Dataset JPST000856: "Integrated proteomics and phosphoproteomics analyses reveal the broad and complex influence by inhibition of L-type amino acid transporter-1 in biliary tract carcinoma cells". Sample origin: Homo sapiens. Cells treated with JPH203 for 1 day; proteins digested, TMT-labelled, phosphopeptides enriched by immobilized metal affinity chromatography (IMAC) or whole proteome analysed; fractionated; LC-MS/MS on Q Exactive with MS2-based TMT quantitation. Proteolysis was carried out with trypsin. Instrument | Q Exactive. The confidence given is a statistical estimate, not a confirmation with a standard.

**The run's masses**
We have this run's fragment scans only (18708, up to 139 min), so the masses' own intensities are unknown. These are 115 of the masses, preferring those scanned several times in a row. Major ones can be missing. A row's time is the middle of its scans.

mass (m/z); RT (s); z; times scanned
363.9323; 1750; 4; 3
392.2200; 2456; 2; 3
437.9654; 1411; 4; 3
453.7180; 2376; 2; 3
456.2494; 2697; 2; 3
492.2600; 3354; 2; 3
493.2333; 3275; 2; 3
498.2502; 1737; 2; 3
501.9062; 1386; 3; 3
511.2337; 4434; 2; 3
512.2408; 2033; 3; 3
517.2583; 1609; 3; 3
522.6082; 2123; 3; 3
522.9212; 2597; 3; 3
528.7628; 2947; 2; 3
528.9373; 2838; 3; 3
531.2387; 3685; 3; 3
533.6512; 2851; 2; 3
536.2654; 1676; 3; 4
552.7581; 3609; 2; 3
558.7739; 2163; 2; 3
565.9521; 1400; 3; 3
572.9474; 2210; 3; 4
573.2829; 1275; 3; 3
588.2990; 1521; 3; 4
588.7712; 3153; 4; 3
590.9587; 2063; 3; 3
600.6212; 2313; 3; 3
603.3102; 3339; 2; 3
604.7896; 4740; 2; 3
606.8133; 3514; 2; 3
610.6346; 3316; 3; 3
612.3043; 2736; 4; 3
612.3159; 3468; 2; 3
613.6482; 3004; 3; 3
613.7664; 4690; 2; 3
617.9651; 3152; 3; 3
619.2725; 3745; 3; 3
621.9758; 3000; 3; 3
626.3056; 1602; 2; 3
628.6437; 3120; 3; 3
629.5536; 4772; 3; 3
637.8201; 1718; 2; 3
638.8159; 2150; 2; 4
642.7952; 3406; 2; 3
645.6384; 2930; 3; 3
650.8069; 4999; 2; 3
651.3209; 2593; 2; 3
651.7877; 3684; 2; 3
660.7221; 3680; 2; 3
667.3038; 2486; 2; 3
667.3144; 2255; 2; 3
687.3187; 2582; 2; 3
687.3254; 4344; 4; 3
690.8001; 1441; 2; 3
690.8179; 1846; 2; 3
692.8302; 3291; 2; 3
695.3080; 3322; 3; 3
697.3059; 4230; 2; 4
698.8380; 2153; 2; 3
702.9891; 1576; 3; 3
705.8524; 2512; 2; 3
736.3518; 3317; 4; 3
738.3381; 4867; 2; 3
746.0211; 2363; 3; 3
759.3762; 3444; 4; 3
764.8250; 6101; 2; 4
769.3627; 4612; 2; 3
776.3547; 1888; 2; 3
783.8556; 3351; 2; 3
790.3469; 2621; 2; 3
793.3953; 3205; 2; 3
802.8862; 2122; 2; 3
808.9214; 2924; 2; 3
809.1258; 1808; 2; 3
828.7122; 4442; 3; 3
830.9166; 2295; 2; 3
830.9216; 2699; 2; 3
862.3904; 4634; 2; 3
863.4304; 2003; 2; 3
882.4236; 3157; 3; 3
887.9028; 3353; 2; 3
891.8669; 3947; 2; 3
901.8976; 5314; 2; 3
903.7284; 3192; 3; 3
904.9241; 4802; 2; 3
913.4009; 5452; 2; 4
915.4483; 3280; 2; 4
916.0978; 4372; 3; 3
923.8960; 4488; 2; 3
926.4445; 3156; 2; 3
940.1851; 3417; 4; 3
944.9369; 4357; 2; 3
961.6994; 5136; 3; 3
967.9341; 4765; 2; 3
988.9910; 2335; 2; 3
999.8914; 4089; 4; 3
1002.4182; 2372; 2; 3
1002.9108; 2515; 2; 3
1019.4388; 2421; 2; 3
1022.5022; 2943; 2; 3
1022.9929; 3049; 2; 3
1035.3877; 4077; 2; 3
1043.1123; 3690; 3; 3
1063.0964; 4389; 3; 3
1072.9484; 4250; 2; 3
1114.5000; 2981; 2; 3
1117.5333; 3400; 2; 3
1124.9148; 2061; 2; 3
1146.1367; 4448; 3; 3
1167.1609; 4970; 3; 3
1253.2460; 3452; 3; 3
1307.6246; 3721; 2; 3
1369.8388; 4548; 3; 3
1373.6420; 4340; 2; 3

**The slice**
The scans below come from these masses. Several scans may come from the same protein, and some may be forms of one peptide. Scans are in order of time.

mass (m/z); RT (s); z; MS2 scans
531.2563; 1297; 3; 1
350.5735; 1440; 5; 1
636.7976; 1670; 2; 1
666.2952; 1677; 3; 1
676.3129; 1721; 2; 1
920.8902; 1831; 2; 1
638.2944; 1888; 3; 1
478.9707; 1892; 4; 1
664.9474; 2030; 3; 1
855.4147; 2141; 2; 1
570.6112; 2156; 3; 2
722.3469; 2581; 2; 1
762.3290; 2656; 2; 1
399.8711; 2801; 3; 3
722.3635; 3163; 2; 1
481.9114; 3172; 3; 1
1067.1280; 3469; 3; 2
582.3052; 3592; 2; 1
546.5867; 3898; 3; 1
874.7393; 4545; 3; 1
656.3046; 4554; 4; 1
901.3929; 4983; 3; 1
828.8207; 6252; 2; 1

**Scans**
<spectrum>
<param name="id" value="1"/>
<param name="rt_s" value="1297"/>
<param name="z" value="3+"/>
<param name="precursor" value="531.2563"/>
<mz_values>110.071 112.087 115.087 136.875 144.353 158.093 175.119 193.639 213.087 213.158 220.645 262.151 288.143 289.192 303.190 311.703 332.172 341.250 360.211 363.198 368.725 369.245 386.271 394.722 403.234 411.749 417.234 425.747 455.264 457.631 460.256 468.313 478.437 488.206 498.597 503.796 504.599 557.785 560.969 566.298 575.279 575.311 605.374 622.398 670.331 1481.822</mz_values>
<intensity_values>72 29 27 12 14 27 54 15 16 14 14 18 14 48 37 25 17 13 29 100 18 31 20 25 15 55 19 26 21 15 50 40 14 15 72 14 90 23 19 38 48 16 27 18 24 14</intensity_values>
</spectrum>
Match: [TMT6plex]-RVHNNS[Phospho]PDTSR (confidence 99%)
Protein: BUD13 homolog (BUD13, Q9BRD0)
Matched peaks:
ion	m/z
imm. H	110.071
imm. R-NH3	112.087
y1-NH3	158.093
y1	175.119
b1^2	193.639
PD internal	213.087
y2	262.151
y5^2	288.143
b3-NH3^2	303.190
b3^2	311.703
b4-NH3^2	360.211
y3	363.198
b4^2	368.725
b1	386.271
b5-NH3^2	417.234
b5^2	425.747
b6-H3PO4^2	460.256
b2-NH3	468.313
precursor-H3PO4^3	498.597
b8-H3PO4^2	566.298
y5	575.279
b3-NH3	605.374
b3	622.398

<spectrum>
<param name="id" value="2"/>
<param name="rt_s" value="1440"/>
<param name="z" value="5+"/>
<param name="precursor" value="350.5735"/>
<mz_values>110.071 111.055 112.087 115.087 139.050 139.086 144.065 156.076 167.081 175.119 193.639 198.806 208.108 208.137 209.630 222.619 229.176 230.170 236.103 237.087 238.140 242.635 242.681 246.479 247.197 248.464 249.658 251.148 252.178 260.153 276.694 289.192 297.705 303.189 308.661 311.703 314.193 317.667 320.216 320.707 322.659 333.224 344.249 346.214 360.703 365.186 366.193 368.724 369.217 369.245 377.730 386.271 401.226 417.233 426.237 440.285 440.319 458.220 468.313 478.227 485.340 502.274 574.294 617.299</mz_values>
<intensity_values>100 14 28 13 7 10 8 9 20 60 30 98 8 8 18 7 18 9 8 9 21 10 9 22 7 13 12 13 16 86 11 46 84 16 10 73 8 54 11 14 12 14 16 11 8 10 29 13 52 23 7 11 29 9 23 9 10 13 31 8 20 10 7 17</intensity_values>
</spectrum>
Relative to scan 1, the neutral mass is about 157.08 Da heavier. Recurring here: that scan's b1, b1^2, b3^2, b4^2 and y1.
Match: [TMT6plex]-RVHNN[Deamidated]S[Phospho]PDTSRR (confidence 65%); [TMT6plex]-RVHN[Deamidated]NS[Phospho]PDTSRR (confidence 20%); another sequence or form (confidence 15%)
Protein: BUD13 homolog (BUD13, Q9BRD0)
Matched peaks (best match):
ion	m/z
imm. H	110.071
imm. R-NH3	112.087
y1	175.119
b1^2	193.639
b3^3	208.137
y3^2	209.630
intact tag	230.170
y4-H2O^2	251.148
y4^2	260.153
b3-NH3^2	303.189
y5-H2O^2	308.661
b3^2	311.703
y2-NH3	314.193
y5^2	317.667
y6^2	366.193
b4^2	368.724
b1	386.271
y3-NH3	401.226
b5-H2O^2	417.233
b5^2	426.237
y8-H3PO4^2	458.220
b2-NH3	468.313
b2	485.340
y4-NH3	502.274
y5-NH3	617.299

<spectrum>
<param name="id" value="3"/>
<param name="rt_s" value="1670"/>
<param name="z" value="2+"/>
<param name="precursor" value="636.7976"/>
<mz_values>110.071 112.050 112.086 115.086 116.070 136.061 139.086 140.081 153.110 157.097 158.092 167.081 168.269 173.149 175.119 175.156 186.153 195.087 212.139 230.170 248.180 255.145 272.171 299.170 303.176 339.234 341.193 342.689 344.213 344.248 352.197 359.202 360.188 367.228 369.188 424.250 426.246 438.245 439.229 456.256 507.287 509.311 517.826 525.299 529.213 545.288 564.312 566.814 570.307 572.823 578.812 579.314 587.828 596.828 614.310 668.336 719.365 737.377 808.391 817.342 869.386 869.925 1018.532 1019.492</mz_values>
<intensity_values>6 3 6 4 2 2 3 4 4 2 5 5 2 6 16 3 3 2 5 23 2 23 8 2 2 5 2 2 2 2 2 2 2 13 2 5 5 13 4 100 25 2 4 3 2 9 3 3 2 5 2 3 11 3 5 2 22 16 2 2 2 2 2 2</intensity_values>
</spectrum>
Match: [TMT6plex]-HGT[Phospho]PDPSPR (confidence 99%)
Protein: BUD13 homolog (BUD13, Q9BRD0)
Matched peaks:
ion	m/z
imm. H	110.071
imm. R-NH3	112.086
y1-NH3	158.092
y1	175.119
intact tag	230.170
y2-NH3	255.145
y2	272.171
a1	339.234
y3-H2O	341.193
y3	359.202
b5-H3PO4^2	360.188
b1	367.228
b2	424.250
y4-H2O	438.245
y4-NH3	439.229
y4	456.256
b3-H3PO4	507.287
y6	668.336
b5-H3PO4	719.365
y8-H3PO4	808.391
b5	817.342

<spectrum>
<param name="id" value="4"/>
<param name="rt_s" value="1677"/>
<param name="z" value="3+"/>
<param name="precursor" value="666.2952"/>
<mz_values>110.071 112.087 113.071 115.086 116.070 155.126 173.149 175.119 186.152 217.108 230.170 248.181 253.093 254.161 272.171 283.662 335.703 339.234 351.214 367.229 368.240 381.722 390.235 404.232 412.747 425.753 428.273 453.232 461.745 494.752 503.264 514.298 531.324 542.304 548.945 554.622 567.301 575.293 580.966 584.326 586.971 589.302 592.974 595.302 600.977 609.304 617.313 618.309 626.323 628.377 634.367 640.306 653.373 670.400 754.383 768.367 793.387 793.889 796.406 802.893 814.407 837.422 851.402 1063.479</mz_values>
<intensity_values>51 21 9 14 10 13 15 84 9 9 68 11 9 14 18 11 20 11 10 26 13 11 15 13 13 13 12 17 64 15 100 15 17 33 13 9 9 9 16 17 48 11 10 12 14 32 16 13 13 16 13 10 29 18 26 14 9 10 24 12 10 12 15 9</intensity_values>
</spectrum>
Match: [TMT6plex]-HFRHDT[Phospho]PDSS[Phospho]PRR (confidence 85%); [TMT6plex]-HFRHDT[Phospho]PDS[Phospho]SPRR (confidence 15%)
Protein: BUD13 homolog (BUD13, Q9BRD0)
Matched peaks (best match):
ion	m/z
imm. H	110.071
imm. R-NH3	112.087
y1	175.119
intact tag	230.170
HD internal	253.093
PR internal	254.161
b3^2	335.703
a1	339.234
b1	367.229
b4^2	404.232
y3	428.273
b5-NH3^2	453.232
b5^2	461.745
b6-H3PO4^2	503.264
b2	514.298
y5-H3PO4	584.326
b8-H3PO4^2	609.304
b3-NH3	653.373
b3	670.400
y7-H3PO4	796.406

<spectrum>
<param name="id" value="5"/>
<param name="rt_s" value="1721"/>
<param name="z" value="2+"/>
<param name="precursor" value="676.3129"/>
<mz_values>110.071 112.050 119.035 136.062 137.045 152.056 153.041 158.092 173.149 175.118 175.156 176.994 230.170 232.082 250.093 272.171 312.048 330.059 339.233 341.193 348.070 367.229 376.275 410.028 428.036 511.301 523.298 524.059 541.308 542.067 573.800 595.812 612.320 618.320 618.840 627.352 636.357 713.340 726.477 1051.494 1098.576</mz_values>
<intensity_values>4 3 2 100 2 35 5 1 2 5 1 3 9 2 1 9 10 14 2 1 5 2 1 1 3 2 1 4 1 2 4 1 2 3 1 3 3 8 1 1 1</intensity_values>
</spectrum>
Match: [TMT6plex]-HGSSDISS[Phospho]PR (confidence 80%); [TMT6plex]-HGSSDIS[Phospho]SPR (confidence 5%)
Protein: BUD13 homolog (BUD13, Q9BRD0)
Matched peaks (best match):
ion	m/z
imm. H	110.071
y1-NH3	158.092
y1	175.118
intact tag	230.170
y2	272.171
a1	339.233
y3-H3PO4	341.193
b1	367.229
y5-H3PO4	541.308
b5	713.340

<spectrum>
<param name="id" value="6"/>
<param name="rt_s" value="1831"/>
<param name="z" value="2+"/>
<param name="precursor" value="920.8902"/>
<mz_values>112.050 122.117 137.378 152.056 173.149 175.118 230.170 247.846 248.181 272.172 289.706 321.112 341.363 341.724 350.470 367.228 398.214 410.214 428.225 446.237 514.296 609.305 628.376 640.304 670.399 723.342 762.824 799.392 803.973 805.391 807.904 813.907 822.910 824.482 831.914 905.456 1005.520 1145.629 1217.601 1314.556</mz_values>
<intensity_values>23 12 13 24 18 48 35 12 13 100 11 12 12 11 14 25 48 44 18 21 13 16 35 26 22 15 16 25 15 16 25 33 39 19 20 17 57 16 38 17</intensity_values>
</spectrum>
Compared with scan 4, the neutral mass is about 156.10 Da lighter. Shared peaks include scan 4's b1, b2, b3 and y1. Shifted by that mass: that scan's y3 to 272.172 (y2 here).
Match: [TMT6plex]-HFRHDT[Phospho]PDSS[Phospho]PR (confidence 90%); [TMT6plex]-HFRHDT[Phospho]PDS[Phospho]SPR (confidence 10%)
Protein: BUD13 homolog (BUD13, Q9BRD0)
Matched peaks (best match):
ion	m/z
y1	175.118
intact tag	230.170
y2	272.172
b1	367.228
y4-H3PO4	428.225
b2	514.296
b8-H3PO4^2	609.305
y6-H3PO4	640.304
b3	670.399
b5-NH3	905.456
b6-H3PO4	1005.520
b8-H3PO4	1217.601

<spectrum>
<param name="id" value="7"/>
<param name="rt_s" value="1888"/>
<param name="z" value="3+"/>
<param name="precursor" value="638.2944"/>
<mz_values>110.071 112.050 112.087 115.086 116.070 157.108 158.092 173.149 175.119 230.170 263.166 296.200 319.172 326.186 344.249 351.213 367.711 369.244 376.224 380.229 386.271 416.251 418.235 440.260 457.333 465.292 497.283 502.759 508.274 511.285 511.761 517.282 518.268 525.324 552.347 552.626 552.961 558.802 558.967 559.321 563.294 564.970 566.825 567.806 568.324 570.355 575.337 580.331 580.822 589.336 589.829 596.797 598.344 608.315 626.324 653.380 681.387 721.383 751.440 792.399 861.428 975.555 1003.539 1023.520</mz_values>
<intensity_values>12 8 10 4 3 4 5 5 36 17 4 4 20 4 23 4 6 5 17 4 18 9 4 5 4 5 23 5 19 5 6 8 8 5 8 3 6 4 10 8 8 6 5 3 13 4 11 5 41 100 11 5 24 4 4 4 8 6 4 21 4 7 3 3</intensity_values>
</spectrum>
Match: [TMT6plex]-IRHDS[Phospho]SDTS[Phospho]PPRR (confidence 35%); [TMT6plex]-IRHDSS[Phospho]DTS[Phospho]PPRR (confidence 30%); [TMT6plex]-IRHDS[Phospho]SDT[Phospho]SPPRR (confidence 10%); [TMT6plex]-IRHDSS[Phospho]DT[Phospho]SPPRR (confidence 5%); another sequence or form (confidence 20%)
Protein: BUD13 homolog (BUD13, Q9BRD0)
Matched peaks (best match):
ion	m/z
imm. H	110.071
imm. R-NH3	112.087
y1-H2O	157.108
y1-NH3	158.092
y1	175.119
intact tag	230.170
y4^2	263.166
b4-NH3^2	367.711
b4^2	376.224
b7-H3PO4^2	511.761
y4	525.324
b4	751.440

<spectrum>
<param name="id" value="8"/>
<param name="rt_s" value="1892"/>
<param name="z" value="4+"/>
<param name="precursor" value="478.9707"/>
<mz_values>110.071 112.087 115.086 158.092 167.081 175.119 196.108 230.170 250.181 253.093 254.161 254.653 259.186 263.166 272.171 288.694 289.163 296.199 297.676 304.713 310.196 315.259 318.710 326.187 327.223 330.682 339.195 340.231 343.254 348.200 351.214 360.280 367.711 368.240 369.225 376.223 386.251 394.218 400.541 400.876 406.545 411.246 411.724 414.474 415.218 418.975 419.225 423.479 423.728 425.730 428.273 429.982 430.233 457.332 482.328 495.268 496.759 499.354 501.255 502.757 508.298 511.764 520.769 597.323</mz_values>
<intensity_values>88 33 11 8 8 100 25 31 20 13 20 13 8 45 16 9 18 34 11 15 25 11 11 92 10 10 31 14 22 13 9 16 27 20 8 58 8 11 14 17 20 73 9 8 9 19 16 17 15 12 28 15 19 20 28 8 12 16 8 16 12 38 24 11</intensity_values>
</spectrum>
Match: [TMT6plex]-IRHDSS[Phospho]DTS[Phospho]PPRR (confidence 50%); [TMT6plex]-IRHDS[Phospho]SDTS[Phospho]PPRR (confidence 40%)
Protein: BUD13 homolog (BUD13, Q9BRD0)
Matched peaks (best match):
ion	m/z
imm. H	110.071
imm. R-NH3	112.087
y1-NH3	158.092
y1	175.119
intact tag	230.170
b2^2	250.181
HD internal	253.093
PR internal	254.161
y4-NH3^2	254.653
y4^2	263.166
y5-H3PO4^2	297.676
b3-NH3^2	310.196
a1	315.259
b3^2	318.710
b1	343.254
y6-H3PO4^2	348.200
PPR internal	351.214
b4-NH3^2	367.711
b4^2	376.223
y3-NH3	411.246
y3	428.273
b2-NH3	482.328
b2	499.354
y4-NH3	508.298
b7-H3PO4^2	511.764

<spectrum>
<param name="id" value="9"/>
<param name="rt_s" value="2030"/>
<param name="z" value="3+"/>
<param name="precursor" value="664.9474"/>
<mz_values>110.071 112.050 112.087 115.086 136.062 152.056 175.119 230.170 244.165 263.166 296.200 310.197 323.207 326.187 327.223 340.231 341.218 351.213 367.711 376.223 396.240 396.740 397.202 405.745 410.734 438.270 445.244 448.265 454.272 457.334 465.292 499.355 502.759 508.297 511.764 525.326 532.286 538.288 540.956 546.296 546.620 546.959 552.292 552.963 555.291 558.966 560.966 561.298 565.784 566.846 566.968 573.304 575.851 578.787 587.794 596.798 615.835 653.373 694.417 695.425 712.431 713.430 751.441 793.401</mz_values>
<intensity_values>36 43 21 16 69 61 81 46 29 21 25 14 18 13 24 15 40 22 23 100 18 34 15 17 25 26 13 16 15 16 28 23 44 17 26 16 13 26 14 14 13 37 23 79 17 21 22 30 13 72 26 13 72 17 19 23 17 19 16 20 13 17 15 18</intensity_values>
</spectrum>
Match: [TMT6plex]-IRHDS[Phospho]SDT[Phospho]S[Phospho]PPRR (confidence 35%); [TMT6plex]-IRHDSS[Phospho]DT[Phospho]S[Phospho]PPRR (confidence 5%); [TMT6plex]-IRHDS[Phospho]S[Phospho]DTS[Phospho]PPRR (confidence 5%); another sequence or form (confidence 55%)
Protein: BUD13 homolog (BUD13, Q9BRD0), if the peptide is right
Matched peaks (best match):
ion	m/z
imm. H	110.071
imm. R-NH3	112.087
y1	175.119
intact tag	230.170
y4^2	263.166
b3-NH3^2	310.197
PPR internal	351.213
b4-NH3^2	367.711
b4^2	376.223
b5-H3PO4^2	410.734
b2	499.355
y4-NH3	508.297
b7-H3PO4^2	511.764
y4	525.326
b4	751.441

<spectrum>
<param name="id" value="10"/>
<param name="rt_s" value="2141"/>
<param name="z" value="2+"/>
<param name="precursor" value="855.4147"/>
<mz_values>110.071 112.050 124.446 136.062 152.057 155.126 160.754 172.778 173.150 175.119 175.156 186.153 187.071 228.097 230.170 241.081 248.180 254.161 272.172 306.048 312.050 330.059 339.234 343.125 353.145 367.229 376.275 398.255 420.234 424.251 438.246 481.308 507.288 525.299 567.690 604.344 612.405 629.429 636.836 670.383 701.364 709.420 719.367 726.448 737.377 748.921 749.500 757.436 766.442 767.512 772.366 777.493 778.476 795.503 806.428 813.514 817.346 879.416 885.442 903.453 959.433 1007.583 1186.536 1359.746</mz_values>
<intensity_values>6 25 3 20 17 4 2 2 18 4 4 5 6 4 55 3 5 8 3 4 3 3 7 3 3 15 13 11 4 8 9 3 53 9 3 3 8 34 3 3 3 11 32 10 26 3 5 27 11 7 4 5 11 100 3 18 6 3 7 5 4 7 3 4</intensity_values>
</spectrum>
Compared with scan 3, the neutral mass is about 437.23 Da heavier. Recurring here: scan 3's b1, b2 and b5.
Match: [TMT6plex]-HGT[Phospho]PDPS[Phospho]PRK[TMT6plex] (confidence 99%)
Protein: BUD13 homolog (BUD13, Q9BRD0)
Matched peaks:
ion	m/z
imm. H	110.071
intact tag	230.170
PR internal	254.161
a1	339.234
b1	367.229
y1	376.275
y5-H3PO4^2	398.255
b2	424.251
b3-H3PO4	507.288
b4-H3PO4	604.344
y3-NH3	612.405
y3	629.429
b5-H3PO4	719.367
y5-H3PO4	795.503
precursor-H3PO4^2	806.428
b5	817.346
y7-H3PO4	1007.583

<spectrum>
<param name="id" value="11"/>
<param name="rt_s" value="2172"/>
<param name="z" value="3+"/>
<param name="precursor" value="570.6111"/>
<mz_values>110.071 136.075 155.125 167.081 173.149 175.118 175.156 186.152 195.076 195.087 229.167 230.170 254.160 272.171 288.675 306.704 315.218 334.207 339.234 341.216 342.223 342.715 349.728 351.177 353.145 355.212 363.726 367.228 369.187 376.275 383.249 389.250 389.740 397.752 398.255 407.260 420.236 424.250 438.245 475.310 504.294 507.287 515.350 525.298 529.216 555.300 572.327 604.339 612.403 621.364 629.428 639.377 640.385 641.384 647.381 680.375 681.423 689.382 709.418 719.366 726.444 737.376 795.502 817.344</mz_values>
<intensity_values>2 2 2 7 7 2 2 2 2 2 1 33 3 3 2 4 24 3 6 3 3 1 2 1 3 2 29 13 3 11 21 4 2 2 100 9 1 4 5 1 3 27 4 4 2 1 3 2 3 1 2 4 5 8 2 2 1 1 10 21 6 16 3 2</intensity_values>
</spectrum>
Same neutral mass as scan 10, at another charge. Shared peaks include scan 10's b1, b2, b5, y1 and y3.
Match: [TMT6plex]-HGT[Phospho]PDPS[Phospho]PRK[TMT6plex] (confidence 99%)
Protein: BUD13 homolog (BUD13, Q9BRD0)
Matched peaks:
ion	m/z
imm. H	110.071
intact tag	230.170
PR internal	254.160
y3-NH3^2	306.704
y3^2	315.218
a1	339.234
y4-H3PO4^2	349.728
b1	367.228
y1	376.275
y5-H3PO4^2	398.255
b2	424.250
y7-H3PO4^2	504.294
b3-H3PO4	507.287
y2-NH3	515.350
b4-H3PO4	604.339
y3-NH3	612.403
y3	629.428
b5-H3PO4	719.366
y5-H3PO4	795.502
b5	817.344

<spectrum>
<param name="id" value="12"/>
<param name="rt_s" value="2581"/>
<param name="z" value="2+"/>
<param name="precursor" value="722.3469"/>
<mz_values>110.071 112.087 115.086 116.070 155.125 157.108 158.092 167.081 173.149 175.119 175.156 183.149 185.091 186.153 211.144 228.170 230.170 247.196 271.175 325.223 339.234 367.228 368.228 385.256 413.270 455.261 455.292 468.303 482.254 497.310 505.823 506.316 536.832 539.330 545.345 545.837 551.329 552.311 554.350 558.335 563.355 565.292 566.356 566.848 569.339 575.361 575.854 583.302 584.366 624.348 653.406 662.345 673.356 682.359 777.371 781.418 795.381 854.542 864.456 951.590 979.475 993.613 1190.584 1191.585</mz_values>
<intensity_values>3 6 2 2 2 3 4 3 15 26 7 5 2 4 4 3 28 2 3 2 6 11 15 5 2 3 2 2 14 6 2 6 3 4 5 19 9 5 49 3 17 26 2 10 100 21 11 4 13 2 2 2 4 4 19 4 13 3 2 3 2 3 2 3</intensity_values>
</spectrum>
Match: [TMT6plex]-HDT[Phospho]PDPSPLR (confidence 99%)
Protein: BUD13 homolog (BUD13, Q9BRD0)
Matched peaks:
ion	m/z
imm. H	110.071
imm. R-NH3	112.087
y1-H2O	157.108
y1-NH3	158.092
PS-H2O internal	167.081
y1	175.119
PL-CO internal	183.149
PS internal	185.091
PL internal	211.144
intact tag	230.170
y2-NH3	271.175
a1	339.234
b1	367.228
y3-NH3	368.228
y3	385.256
y4-NH3	455.261
b2	482.254
y5-H2O	551.329
y5-NH3	552.311
b3-H3PO4	565.292
y5	569.339
b4-H3PO4	662.345
precursor-H3PO4^2	673.356
b5-H3PO4	777.371
y7	781.418
y8-H3PO4	864.456
y9-H3PO4	979.475

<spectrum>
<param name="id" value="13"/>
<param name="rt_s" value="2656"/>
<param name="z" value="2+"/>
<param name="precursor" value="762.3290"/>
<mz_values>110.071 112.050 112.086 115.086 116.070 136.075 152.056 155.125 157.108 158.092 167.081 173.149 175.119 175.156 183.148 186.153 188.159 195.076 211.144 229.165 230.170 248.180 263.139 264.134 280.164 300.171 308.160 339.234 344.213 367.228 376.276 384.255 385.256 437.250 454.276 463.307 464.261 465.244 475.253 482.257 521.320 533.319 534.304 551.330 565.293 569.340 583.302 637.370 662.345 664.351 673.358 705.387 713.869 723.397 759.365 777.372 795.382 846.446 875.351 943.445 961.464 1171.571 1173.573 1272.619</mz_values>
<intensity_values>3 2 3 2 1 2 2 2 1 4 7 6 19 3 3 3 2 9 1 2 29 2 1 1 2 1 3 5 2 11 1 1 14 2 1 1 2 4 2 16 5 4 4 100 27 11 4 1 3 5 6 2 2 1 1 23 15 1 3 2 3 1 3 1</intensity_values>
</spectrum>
Against scan 12, the neutral mass is about 79.96 Da heavier. The peaks in common include that scan's b1, b2, y1 and y3.
Match: [TMT6plex]-HDT[Phospho]PDPS[Phospho]PLR (confidence 99%)
Protein: BUD13 homolog (BUD13, Q9BRD0)
Matched peaks:
ion	m/z
imm. H	110.071
imm. R-NH3	112.086
y1-H2O	157.108
y1-NH3	158.092
y1	175.119
PL-CO internal	183.148
PL internal	211.144
intact tag	230.170
a1	339.234
b1	367.228
y3	385.256
y4-H3PO4	454.276
b2	482.257
y5-H3PO4	551.330
b3-H3PO4	565.293
b4-H3PO4	662.345
b5-H3PO4	777.372
b5	875.351

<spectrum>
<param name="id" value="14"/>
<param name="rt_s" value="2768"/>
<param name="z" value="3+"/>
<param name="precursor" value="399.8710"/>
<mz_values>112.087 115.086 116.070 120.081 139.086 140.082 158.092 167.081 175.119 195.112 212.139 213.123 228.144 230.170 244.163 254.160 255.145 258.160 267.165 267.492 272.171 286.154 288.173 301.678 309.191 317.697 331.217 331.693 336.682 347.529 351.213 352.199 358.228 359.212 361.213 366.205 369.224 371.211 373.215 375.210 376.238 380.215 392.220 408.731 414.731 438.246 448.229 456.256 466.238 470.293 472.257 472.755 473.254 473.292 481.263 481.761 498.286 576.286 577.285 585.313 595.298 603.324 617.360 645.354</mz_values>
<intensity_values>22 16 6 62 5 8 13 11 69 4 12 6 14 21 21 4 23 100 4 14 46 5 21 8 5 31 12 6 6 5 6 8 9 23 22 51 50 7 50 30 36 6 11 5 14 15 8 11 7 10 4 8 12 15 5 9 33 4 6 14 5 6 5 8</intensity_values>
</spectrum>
Match: [TMT6plex]-ERFS[Phospho]PPR (confidence 99%)
Protein: Serrate RNA effector molecule homolog (SRRT, Q9BXP5)
Matched peaks:
ion	m/z
imm. R-NH3	112.087
imm. F	120.081
y1-NH3	158.092
y1	175.119
PP internal	195.112
intact tag	230.170
y2-H2O	254.160
y2-NH3	255.145
b2^2	258.160
y2	272.171
a1	331.217
b3^2	331.693
y3-H2O	351.213
y3-NH3	352.199
b1	359.212
b4-H3PO4^2	366.205
y3	369.224
y6-H3PO4^2	371.211
b5-H3PO4^2	414.731
y4-H3PO4	438.246
b2-NH3	498.286
y5-H3PO4	585.313
b3-NH3	645.354

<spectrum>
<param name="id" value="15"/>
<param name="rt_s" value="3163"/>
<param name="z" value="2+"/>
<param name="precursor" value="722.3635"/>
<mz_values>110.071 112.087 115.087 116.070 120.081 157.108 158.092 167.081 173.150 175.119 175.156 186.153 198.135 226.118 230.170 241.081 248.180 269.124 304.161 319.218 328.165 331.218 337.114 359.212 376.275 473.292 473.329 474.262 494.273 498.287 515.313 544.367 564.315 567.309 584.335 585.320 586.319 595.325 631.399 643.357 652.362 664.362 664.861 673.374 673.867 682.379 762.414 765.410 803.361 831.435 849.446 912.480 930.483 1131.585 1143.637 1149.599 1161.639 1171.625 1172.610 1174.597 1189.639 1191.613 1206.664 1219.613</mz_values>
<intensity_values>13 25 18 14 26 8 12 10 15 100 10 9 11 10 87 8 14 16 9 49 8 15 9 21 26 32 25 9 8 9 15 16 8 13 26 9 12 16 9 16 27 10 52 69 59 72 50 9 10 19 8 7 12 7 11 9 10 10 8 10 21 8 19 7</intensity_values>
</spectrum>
Match: [TMT6plex]-ERS[Phospho]PTFLER (confidence 98%)
Protein: Electrogenic sodium bicarbonate cotransporter 1 (SLC4A4, Q9Y6R1)
Matched peaks:
ion	m/z
imm. R-NH3	112.087
imm. F	120.081
y1-H2O	157.108
y1-NH3	158.092
y1	175.119
intact tag	230.170
y2	304.161
a1	331.218
b1	359.212
y8-H3PO4^2	494.273
b2-NH3	498.287
b2	515.313
y4	564.315
b3-H3PO4	584.335
b8-H3PO4^2	586.319
precursor-H3PO4^2	673.374
y6	762.414
y7-H3PO4	831.435
b8-H3PO4	1171.625

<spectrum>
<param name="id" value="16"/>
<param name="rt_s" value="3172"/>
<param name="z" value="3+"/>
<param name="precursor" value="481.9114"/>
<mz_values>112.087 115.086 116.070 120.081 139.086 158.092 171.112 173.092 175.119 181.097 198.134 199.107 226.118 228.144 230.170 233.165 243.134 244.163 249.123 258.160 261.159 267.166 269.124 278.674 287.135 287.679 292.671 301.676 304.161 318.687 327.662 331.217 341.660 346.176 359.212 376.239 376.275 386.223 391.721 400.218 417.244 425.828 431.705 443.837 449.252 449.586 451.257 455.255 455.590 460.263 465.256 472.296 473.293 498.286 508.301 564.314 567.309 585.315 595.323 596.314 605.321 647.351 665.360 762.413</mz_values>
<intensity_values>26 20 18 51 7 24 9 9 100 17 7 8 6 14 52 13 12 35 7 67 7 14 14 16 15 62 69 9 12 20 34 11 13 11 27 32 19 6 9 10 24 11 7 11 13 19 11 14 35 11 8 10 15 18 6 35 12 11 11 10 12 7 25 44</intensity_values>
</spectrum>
Same neutral mass as scan 15, in a different charge state and at about the same time. Shared peaks include that scan's b1, y1, y2, y4 and y6.
Match: [TMT6plex]-ERS[Phospho]PTFLER (confidence 99%)
Protein: Electrogenic sodium bicarbonate cotransporter 1 (SLC4A4, Q9Y6R1)
Matched peaks:
ion	m/z
imm. R-NH3	112.087
imm. F	120.081
y1-NH3	158.092
PT-CO internal	171.112
y1	175.119
PT-H2O internal	181.097
PT internal	199.107
intact tag	230.170
FL-CO internal	233.165
LE internal	243.134
TF internal	249.123
b2^2	258.160
FL internal	261.159
y2-NH3	287.135
b3-H3PO4^2	292.671
y2	304.161
a1	331.217
b3^2	341.660
PTF internal	346.176
b1	359.212
b5-H3PO4^2	391.721
y3-NH3	400.218
y3	417.244
b5-H2O^2	431.705
precursor-H3PO4^3	449.252
precursor-H3PO4^3 isotope	449.586
b6-H3PO4^2	465.256
b2-NH3	498.286
y4	564.314
y5-H2O	647.351
y5	665.360
y6	762.413

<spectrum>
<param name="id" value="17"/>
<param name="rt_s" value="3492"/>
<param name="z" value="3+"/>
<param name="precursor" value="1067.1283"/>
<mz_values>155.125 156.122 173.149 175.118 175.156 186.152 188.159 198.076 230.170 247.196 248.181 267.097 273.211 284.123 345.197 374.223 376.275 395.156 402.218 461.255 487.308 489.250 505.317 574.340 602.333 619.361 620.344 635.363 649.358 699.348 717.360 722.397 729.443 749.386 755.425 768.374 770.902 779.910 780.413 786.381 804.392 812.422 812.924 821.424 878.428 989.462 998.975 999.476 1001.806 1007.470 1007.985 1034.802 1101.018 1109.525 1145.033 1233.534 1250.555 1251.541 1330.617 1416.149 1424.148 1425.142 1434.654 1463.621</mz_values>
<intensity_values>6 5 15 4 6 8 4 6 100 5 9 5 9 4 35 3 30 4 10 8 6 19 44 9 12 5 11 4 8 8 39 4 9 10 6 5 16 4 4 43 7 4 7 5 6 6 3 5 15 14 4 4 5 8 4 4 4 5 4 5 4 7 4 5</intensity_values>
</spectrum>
Match: [TMT6plex]-N[Deamidated]GS[Phospho]LDS[Phospho]PGK[TMT6plex]QDTEEDEEEDEK[TMT6plex] (confidence 90%)
Protein: Nuclear migration protein nudC (NUDC, Q9Y266)
Matched peaks:
ion	m/z
intact tag	230.170
b1	345.197
a2	374.223
y1	376.275
b2	402.218
y2-H2O	487.308
y2	505.317
y3-H2O	602.333
y3	620.344
b5-H3PO4	699.348
y4	749.386
PGK[TMT6plex]QD internal	755.425
y5	878.428
y6-H2O	989.462
y6	1007.470
y15-H2O^2	1109.525
y8-H2O	1233.534
y8	1251.541
y10-H2O	1463.621

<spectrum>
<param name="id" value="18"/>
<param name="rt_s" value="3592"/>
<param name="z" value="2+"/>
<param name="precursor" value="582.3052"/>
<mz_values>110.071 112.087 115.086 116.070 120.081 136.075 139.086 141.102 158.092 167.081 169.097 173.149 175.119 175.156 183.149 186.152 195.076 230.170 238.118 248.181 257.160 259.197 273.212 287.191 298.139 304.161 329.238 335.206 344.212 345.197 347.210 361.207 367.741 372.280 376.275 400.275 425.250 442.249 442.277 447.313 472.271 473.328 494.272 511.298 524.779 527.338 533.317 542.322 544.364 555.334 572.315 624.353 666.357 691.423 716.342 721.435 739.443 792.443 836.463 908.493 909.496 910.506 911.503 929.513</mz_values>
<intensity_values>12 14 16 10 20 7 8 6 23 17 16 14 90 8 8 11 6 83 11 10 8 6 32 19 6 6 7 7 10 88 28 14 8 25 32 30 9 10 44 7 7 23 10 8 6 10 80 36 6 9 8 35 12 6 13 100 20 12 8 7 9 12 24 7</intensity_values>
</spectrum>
Match: [TMT6plex]-DPLS[Phospho]PAVR (confidence 99%)
Protein: Mitochondrial fission regulator 2 (MTFR2, Q6P444)
Matched peaks:
ion	m/z
imm. R-NH3	112.087
PA-CO internal	141.102
y1-NH3	158.092
PA internal	169.097
y1	175.119
intact tag	230.170
y2-NH3	257.160
b1	345.197
y4-NH3	425.250
b2	442.249
y4	442.277
y5-H3PO4	511.298
a3	527.338
precursor-H3PO4^2	533.317
b3	555.334
b4-H3PO4	624.353
y7-H3PO4	721.435
b6-H3PO4	792.443

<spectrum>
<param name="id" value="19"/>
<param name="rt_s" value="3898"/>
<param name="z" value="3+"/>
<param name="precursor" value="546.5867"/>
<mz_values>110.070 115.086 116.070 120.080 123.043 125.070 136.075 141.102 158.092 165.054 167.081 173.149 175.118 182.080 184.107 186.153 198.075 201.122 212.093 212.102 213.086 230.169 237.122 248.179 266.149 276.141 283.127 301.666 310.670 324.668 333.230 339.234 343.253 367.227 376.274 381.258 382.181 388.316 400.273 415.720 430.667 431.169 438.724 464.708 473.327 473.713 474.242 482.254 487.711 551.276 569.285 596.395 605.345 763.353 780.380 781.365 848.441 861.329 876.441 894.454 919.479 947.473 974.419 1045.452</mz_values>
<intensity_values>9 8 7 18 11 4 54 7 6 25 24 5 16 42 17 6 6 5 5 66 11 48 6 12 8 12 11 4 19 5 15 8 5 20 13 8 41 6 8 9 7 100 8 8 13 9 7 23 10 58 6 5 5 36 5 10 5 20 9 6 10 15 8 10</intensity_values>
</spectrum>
Match: [TMT6plex]-HDS[Phospho]PDLAPNVTY (confidence 99%)
Protein: BUD13 homolog (BUD13, Q9BRD0)
Matched peaks:
ion	m/z
imm. H	110.070
imm. Y	136.075
y1	182.080
PN-CO internal	184.107
VT internal	201.122
PN internal	212.102
PD internal	213.086
intact tag	230.169
b3-H3PO4^2	276.141
y2	283.127
b4-H3PO4^2	324.668
a1	339.234
b1	367.227
b5-H3PO4^2	382.181
b5^2	431.169
b6-H3PO4^2	438.724
b7-H3PO4^2	474.242
b2	482.254
b6^2	487.711
b3-H3PO4	551.276
b5-H3PO4	763.353
b5	861.329
b6-H3PO4	876.441
b7-H3PO4	947.473
b6	974.419
b7	1045.452

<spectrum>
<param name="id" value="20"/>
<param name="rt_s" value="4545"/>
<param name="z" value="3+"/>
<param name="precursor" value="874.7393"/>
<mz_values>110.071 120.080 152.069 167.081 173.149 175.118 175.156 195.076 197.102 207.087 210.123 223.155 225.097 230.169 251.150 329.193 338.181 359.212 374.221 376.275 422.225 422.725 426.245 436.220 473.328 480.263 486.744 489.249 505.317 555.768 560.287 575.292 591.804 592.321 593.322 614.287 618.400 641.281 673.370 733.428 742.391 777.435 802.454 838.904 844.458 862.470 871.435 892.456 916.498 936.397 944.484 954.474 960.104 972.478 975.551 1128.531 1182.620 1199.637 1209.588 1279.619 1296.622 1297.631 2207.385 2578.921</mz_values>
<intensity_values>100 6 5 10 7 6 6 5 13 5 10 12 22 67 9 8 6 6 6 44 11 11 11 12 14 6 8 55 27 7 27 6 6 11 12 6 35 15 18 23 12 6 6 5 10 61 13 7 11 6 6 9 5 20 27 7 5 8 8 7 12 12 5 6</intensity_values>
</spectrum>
Match: [TMT6plex]-GSDALS[Phospho]ETSS[Phospho]VSHIEDLEK[TMT6plex] (confidence 45%); [TMT6plex]-GSDALS[Phospho]ETS[Phospho]SVSHIEDLEK[TMT6plex] (confidence 40%); [TMT6plex]-GSDALS[Phospho]ETSSVS[Phospho]HIEDLEK[TMT6plex] (confidence 10%)
Protein: Pyridoxal-dependent decarboxylase domain-containing protein 1 (PDXDC1, Q6P996)
Matched peaks (best match):
ion	m/z
imm. H	110.071
SH-CO internal	197.102
SH-H2O internal	207.087
HI-CO internal	223.155
SH internal	225.097
intact tag	230.169
HI internal	251.150
SHI internal	338.181
b2	374.221
y1	376.275
b3	489.249
y2	505.317
b4	560.287
y3	618.400
b5	673.370
y4	733.428
b6-H3PO4	742.391
y5-H2O	844.458
y5	862.470
b7-H3PO4	871.435
b8-H3PO4	972.478
y6	975.551
y8-NH3	1182.620
y8	1199.637

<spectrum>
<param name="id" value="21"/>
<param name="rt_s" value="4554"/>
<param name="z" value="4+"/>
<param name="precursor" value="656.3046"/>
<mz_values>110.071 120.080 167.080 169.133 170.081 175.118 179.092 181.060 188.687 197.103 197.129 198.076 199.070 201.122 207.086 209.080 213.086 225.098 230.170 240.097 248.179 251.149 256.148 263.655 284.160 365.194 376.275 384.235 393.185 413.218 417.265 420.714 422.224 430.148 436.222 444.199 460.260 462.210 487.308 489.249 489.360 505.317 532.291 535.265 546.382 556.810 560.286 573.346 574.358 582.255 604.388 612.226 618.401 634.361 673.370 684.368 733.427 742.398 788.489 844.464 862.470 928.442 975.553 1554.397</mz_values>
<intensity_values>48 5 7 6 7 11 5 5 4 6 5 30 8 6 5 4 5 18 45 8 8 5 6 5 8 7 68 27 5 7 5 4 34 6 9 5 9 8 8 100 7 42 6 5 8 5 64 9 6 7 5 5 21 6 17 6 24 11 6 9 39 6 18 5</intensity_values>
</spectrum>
Match: [TMT6plex]-GSDALS[Phospho]ETSS[Phospho]VSHIEDLEK[TMT6plex] (confidence 40%); [TMT6plex]-GSDALS[Phospho]ETSSVS[Phospho]HIEDLEK[TMT6plex] (confidence 20%); [TMT6plex]-GSDALS[Phospho]ET[Phospho]SSVSHIEDLEK[TMT6plex] (confidence 5%); [TMT6plex]-GSDALS[Phospho]ETS[Phospho]SVSHIEDLEK[TMT6plex] (confidence 5%); another sequence or form (confidence 30%)
Protein: Pyridoxal-dependent decarboxylase domain-containing protein 1 (PDXDC1, Q6P996), if the peptide is right
Matched peaks (best match):
ion	m/z
imm. H	110.071
SH-CO internal	197.103
SH-H2O internal	207.086
SH internal	225.098
intact tag	230.170
HI internal	251.149
y1	376.275
y2-H2O	487.308
b3	489.249
y2	505.317
a4	532.291
y7^2	556.810
b4	560.286
y3	618.401
b5	673.370
y10-H3PO4^2	684.368
y4	733.427
b6-H3PO4	742.398
y5-H2O	844.464
y5	862.470
y6	975.553

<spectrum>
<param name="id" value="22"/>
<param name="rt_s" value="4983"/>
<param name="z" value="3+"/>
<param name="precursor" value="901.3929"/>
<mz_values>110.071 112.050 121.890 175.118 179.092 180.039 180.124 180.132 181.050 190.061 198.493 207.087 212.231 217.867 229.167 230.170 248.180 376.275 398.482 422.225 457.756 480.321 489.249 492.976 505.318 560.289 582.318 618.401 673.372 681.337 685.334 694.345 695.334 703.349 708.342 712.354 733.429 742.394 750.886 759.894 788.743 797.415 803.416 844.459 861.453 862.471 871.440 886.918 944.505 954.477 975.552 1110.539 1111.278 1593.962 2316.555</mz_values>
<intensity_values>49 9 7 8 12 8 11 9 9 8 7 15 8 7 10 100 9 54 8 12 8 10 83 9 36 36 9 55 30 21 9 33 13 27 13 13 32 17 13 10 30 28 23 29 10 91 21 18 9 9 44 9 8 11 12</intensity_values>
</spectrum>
Match: [TMT6plex]-GSDALS[Phospho]ETS[Phospho]SVS[Phospho]HIEDLEK[TMT6plex] (confidence 25%); [TMT6plex]-GSDALS[Phospho]ETSS[Phospho]VS[Phospho]HIEDLEK[TMT6plex] (confidence 20%); [TMT6plex]-GSDALS[Phospho]ETS[Phospho]S[Phospho]VSHIEDLEK[TMT6plex] (confidence 15%); [TMT6plex]-GSDALS[Phospho]ET[Phospho]SSVS[Phospho]HIEDLEK[TMT6plex] (confidence 10%); another sequence or form (confidence 30%)
Protein: Pyridoxal-dependent decarboxylase domain-containing protein 1 (PDXDC1, Q6P996), if the peptide is right
Matched peaks (best match):
ion	m/z
imm. H	110.071
intact tag	230.170
y1	376.275
b3	489.249
y2	505.318
b4	560.289
y3	618.401
b5	673.372
y9-NH3^2	681.337
y4	733.429
b6-H3PO4	742.394
y5-H2O	844.459
y5	862.471
b7-H3PO4	871.440
y6	975.552

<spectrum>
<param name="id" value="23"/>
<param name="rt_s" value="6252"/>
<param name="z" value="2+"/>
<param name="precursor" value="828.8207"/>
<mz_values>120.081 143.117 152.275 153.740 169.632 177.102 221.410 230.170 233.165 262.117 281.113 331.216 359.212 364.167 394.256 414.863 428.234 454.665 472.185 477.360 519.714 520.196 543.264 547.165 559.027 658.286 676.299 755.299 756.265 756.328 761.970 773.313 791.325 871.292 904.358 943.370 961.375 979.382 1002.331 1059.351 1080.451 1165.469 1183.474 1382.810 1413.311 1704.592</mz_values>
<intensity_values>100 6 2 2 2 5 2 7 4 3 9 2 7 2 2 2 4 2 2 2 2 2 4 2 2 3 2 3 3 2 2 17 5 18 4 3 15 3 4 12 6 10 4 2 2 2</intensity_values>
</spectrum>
Match: [TMT6plex]-ES[Phospho]DDDMGFGLFD (confidence 99%)
Protein: Large ribosomal subunit protein P2 (RPLP2, P05387) (or a close relative)
Matched peaks:
ion	m/z
imm. F	120.081
intact tag	230.170
GFG internal	262.117
y2	281.113
a1	331.216
b1	359.212
b2-H3PO4	428.234
b3-H3PO4	543.264
b4-H3PO4	658.286
b4	756.265
b5-H3PO4	773.313
b5	871.292
b6-H3PO4	904.358
b7-H3PO4	961.375
b6	1002.331
b7	1059.351
b9-H3PO4	1165.469

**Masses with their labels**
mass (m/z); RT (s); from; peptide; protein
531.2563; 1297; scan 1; [TMT6plex]-RVHNNS[Phospho]PDTSR; BUD13
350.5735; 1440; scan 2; [TMT6plex]-RVHNN[Deamidated]S[Phospho]PDTSRR (uncertain); BUD13
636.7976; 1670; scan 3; [TMT6plex]-HGT[Phospho]PDPSPR; BUD13
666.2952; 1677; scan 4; [TMT6plex]-HFRHDT[Phospho]PDSS[Phospho]PRR (site uncertain); BUD13
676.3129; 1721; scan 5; [TMT6plex]-HGSSDISS[Phospho]PR (site uncertain); BUD13
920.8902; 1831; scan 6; [TMT6plex]-HFRHDT[Phospho]PDSS[Phospho]PR (site uncertain); BUD13
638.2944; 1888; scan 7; [TMT6plex]-IRHDS[Phospho]SDTS[Phospho]PPRR (site uncertain); BUD13
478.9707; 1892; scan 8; [TMT6plex]-IRHDSS[Phospho]DTS[Phospho]PPRR (site uncertain); BUD13
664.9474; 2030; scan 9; [TMT6plex]-IRHDS[Phospho]SDT[Phospho]S[Phospho]PPRR (only a guess); BUD13, if the peptide is right
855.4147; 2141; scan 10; [TMT6plex]-HGT[Phospho]PDPS[Phospho]PRK[TMT6plex]; BUD13
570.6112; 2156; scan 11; [TMT6plex]-HGT[Phospho]PDPS[Phospho]PRK[TMT6plex]; BUD13
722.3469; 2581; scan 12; [TMT6plex]-HDT[Phospho]PDPSPLR; BUD13
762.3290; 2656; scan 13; [TMT6plex]-HDT[Phospho]PDPS[Phospho]PLR; BUD13
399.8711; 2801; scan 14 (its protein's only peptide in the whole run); [TMT6plex]-ERFS[Phospho]PPR; SRRT (rests on one peptide)
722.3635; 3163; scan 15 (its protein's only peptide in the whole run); [TMT6plex]-ERS[Phospho]PTFLER; SLC4A4 (rests on one peptide)
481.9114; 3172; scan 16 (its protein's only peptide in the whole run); [TMT6plex]-ERS[Phospho]PTFLER; SLC4A4 (rests on one peptide)
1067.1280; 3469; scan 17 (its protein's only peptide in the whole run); [TMT6plex]-N[Deamidated]GS[Phospho]LDS[Phospho]PGK[TMT6plex]QDTEEDEEEDEK[TMT6plex]; NUDC (rests on one peptide)
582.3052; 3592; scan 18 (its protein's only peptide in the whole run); [TMT6plex]-DPLS[Phospho]PAVR; MTFR2 (rests on one peptide)
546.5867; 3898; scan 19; [TMT6plex]-HDS[Phospho]PDLAPNVTY; BUD13
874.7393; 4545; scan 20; [TMT6plex]-GSDALS[Phospho]ETSS[Phospho]VSHIEDLEK[TMT6plex] (site uncertain); PDXDC1
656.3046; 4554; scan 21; [TMT6plex]-GSDALS[Phospho]ETSS[Phospho]VSHIEDLEK[TMT6plex] (only a guess); PDXDC1, if the peptide is right
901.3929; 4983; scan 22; [TMT6plex]-GSDALS[Phospho]ETS[Phospho]SVS[Phospho]HIEDLEK[TMT6plex] (only a guess); PDXDC1, if the peptide is right
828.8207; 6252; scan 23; [TMT6plex]-ES[Phospho]DDDMGFGLFD; RPLP2 (or a close relative)

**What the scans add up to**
- Scans 1, 2, 3, 4, 5, 6, 7, 8, 10, 11, 12, 13 and 19: 10 peptides of BUD13 homolog (BUD13, Q9BRD0). These scans cover residues 118-130, 133-142, 157-166, 180-192, 233-254 and 269-280 of its 619 residues. Scan 9 may belong here too.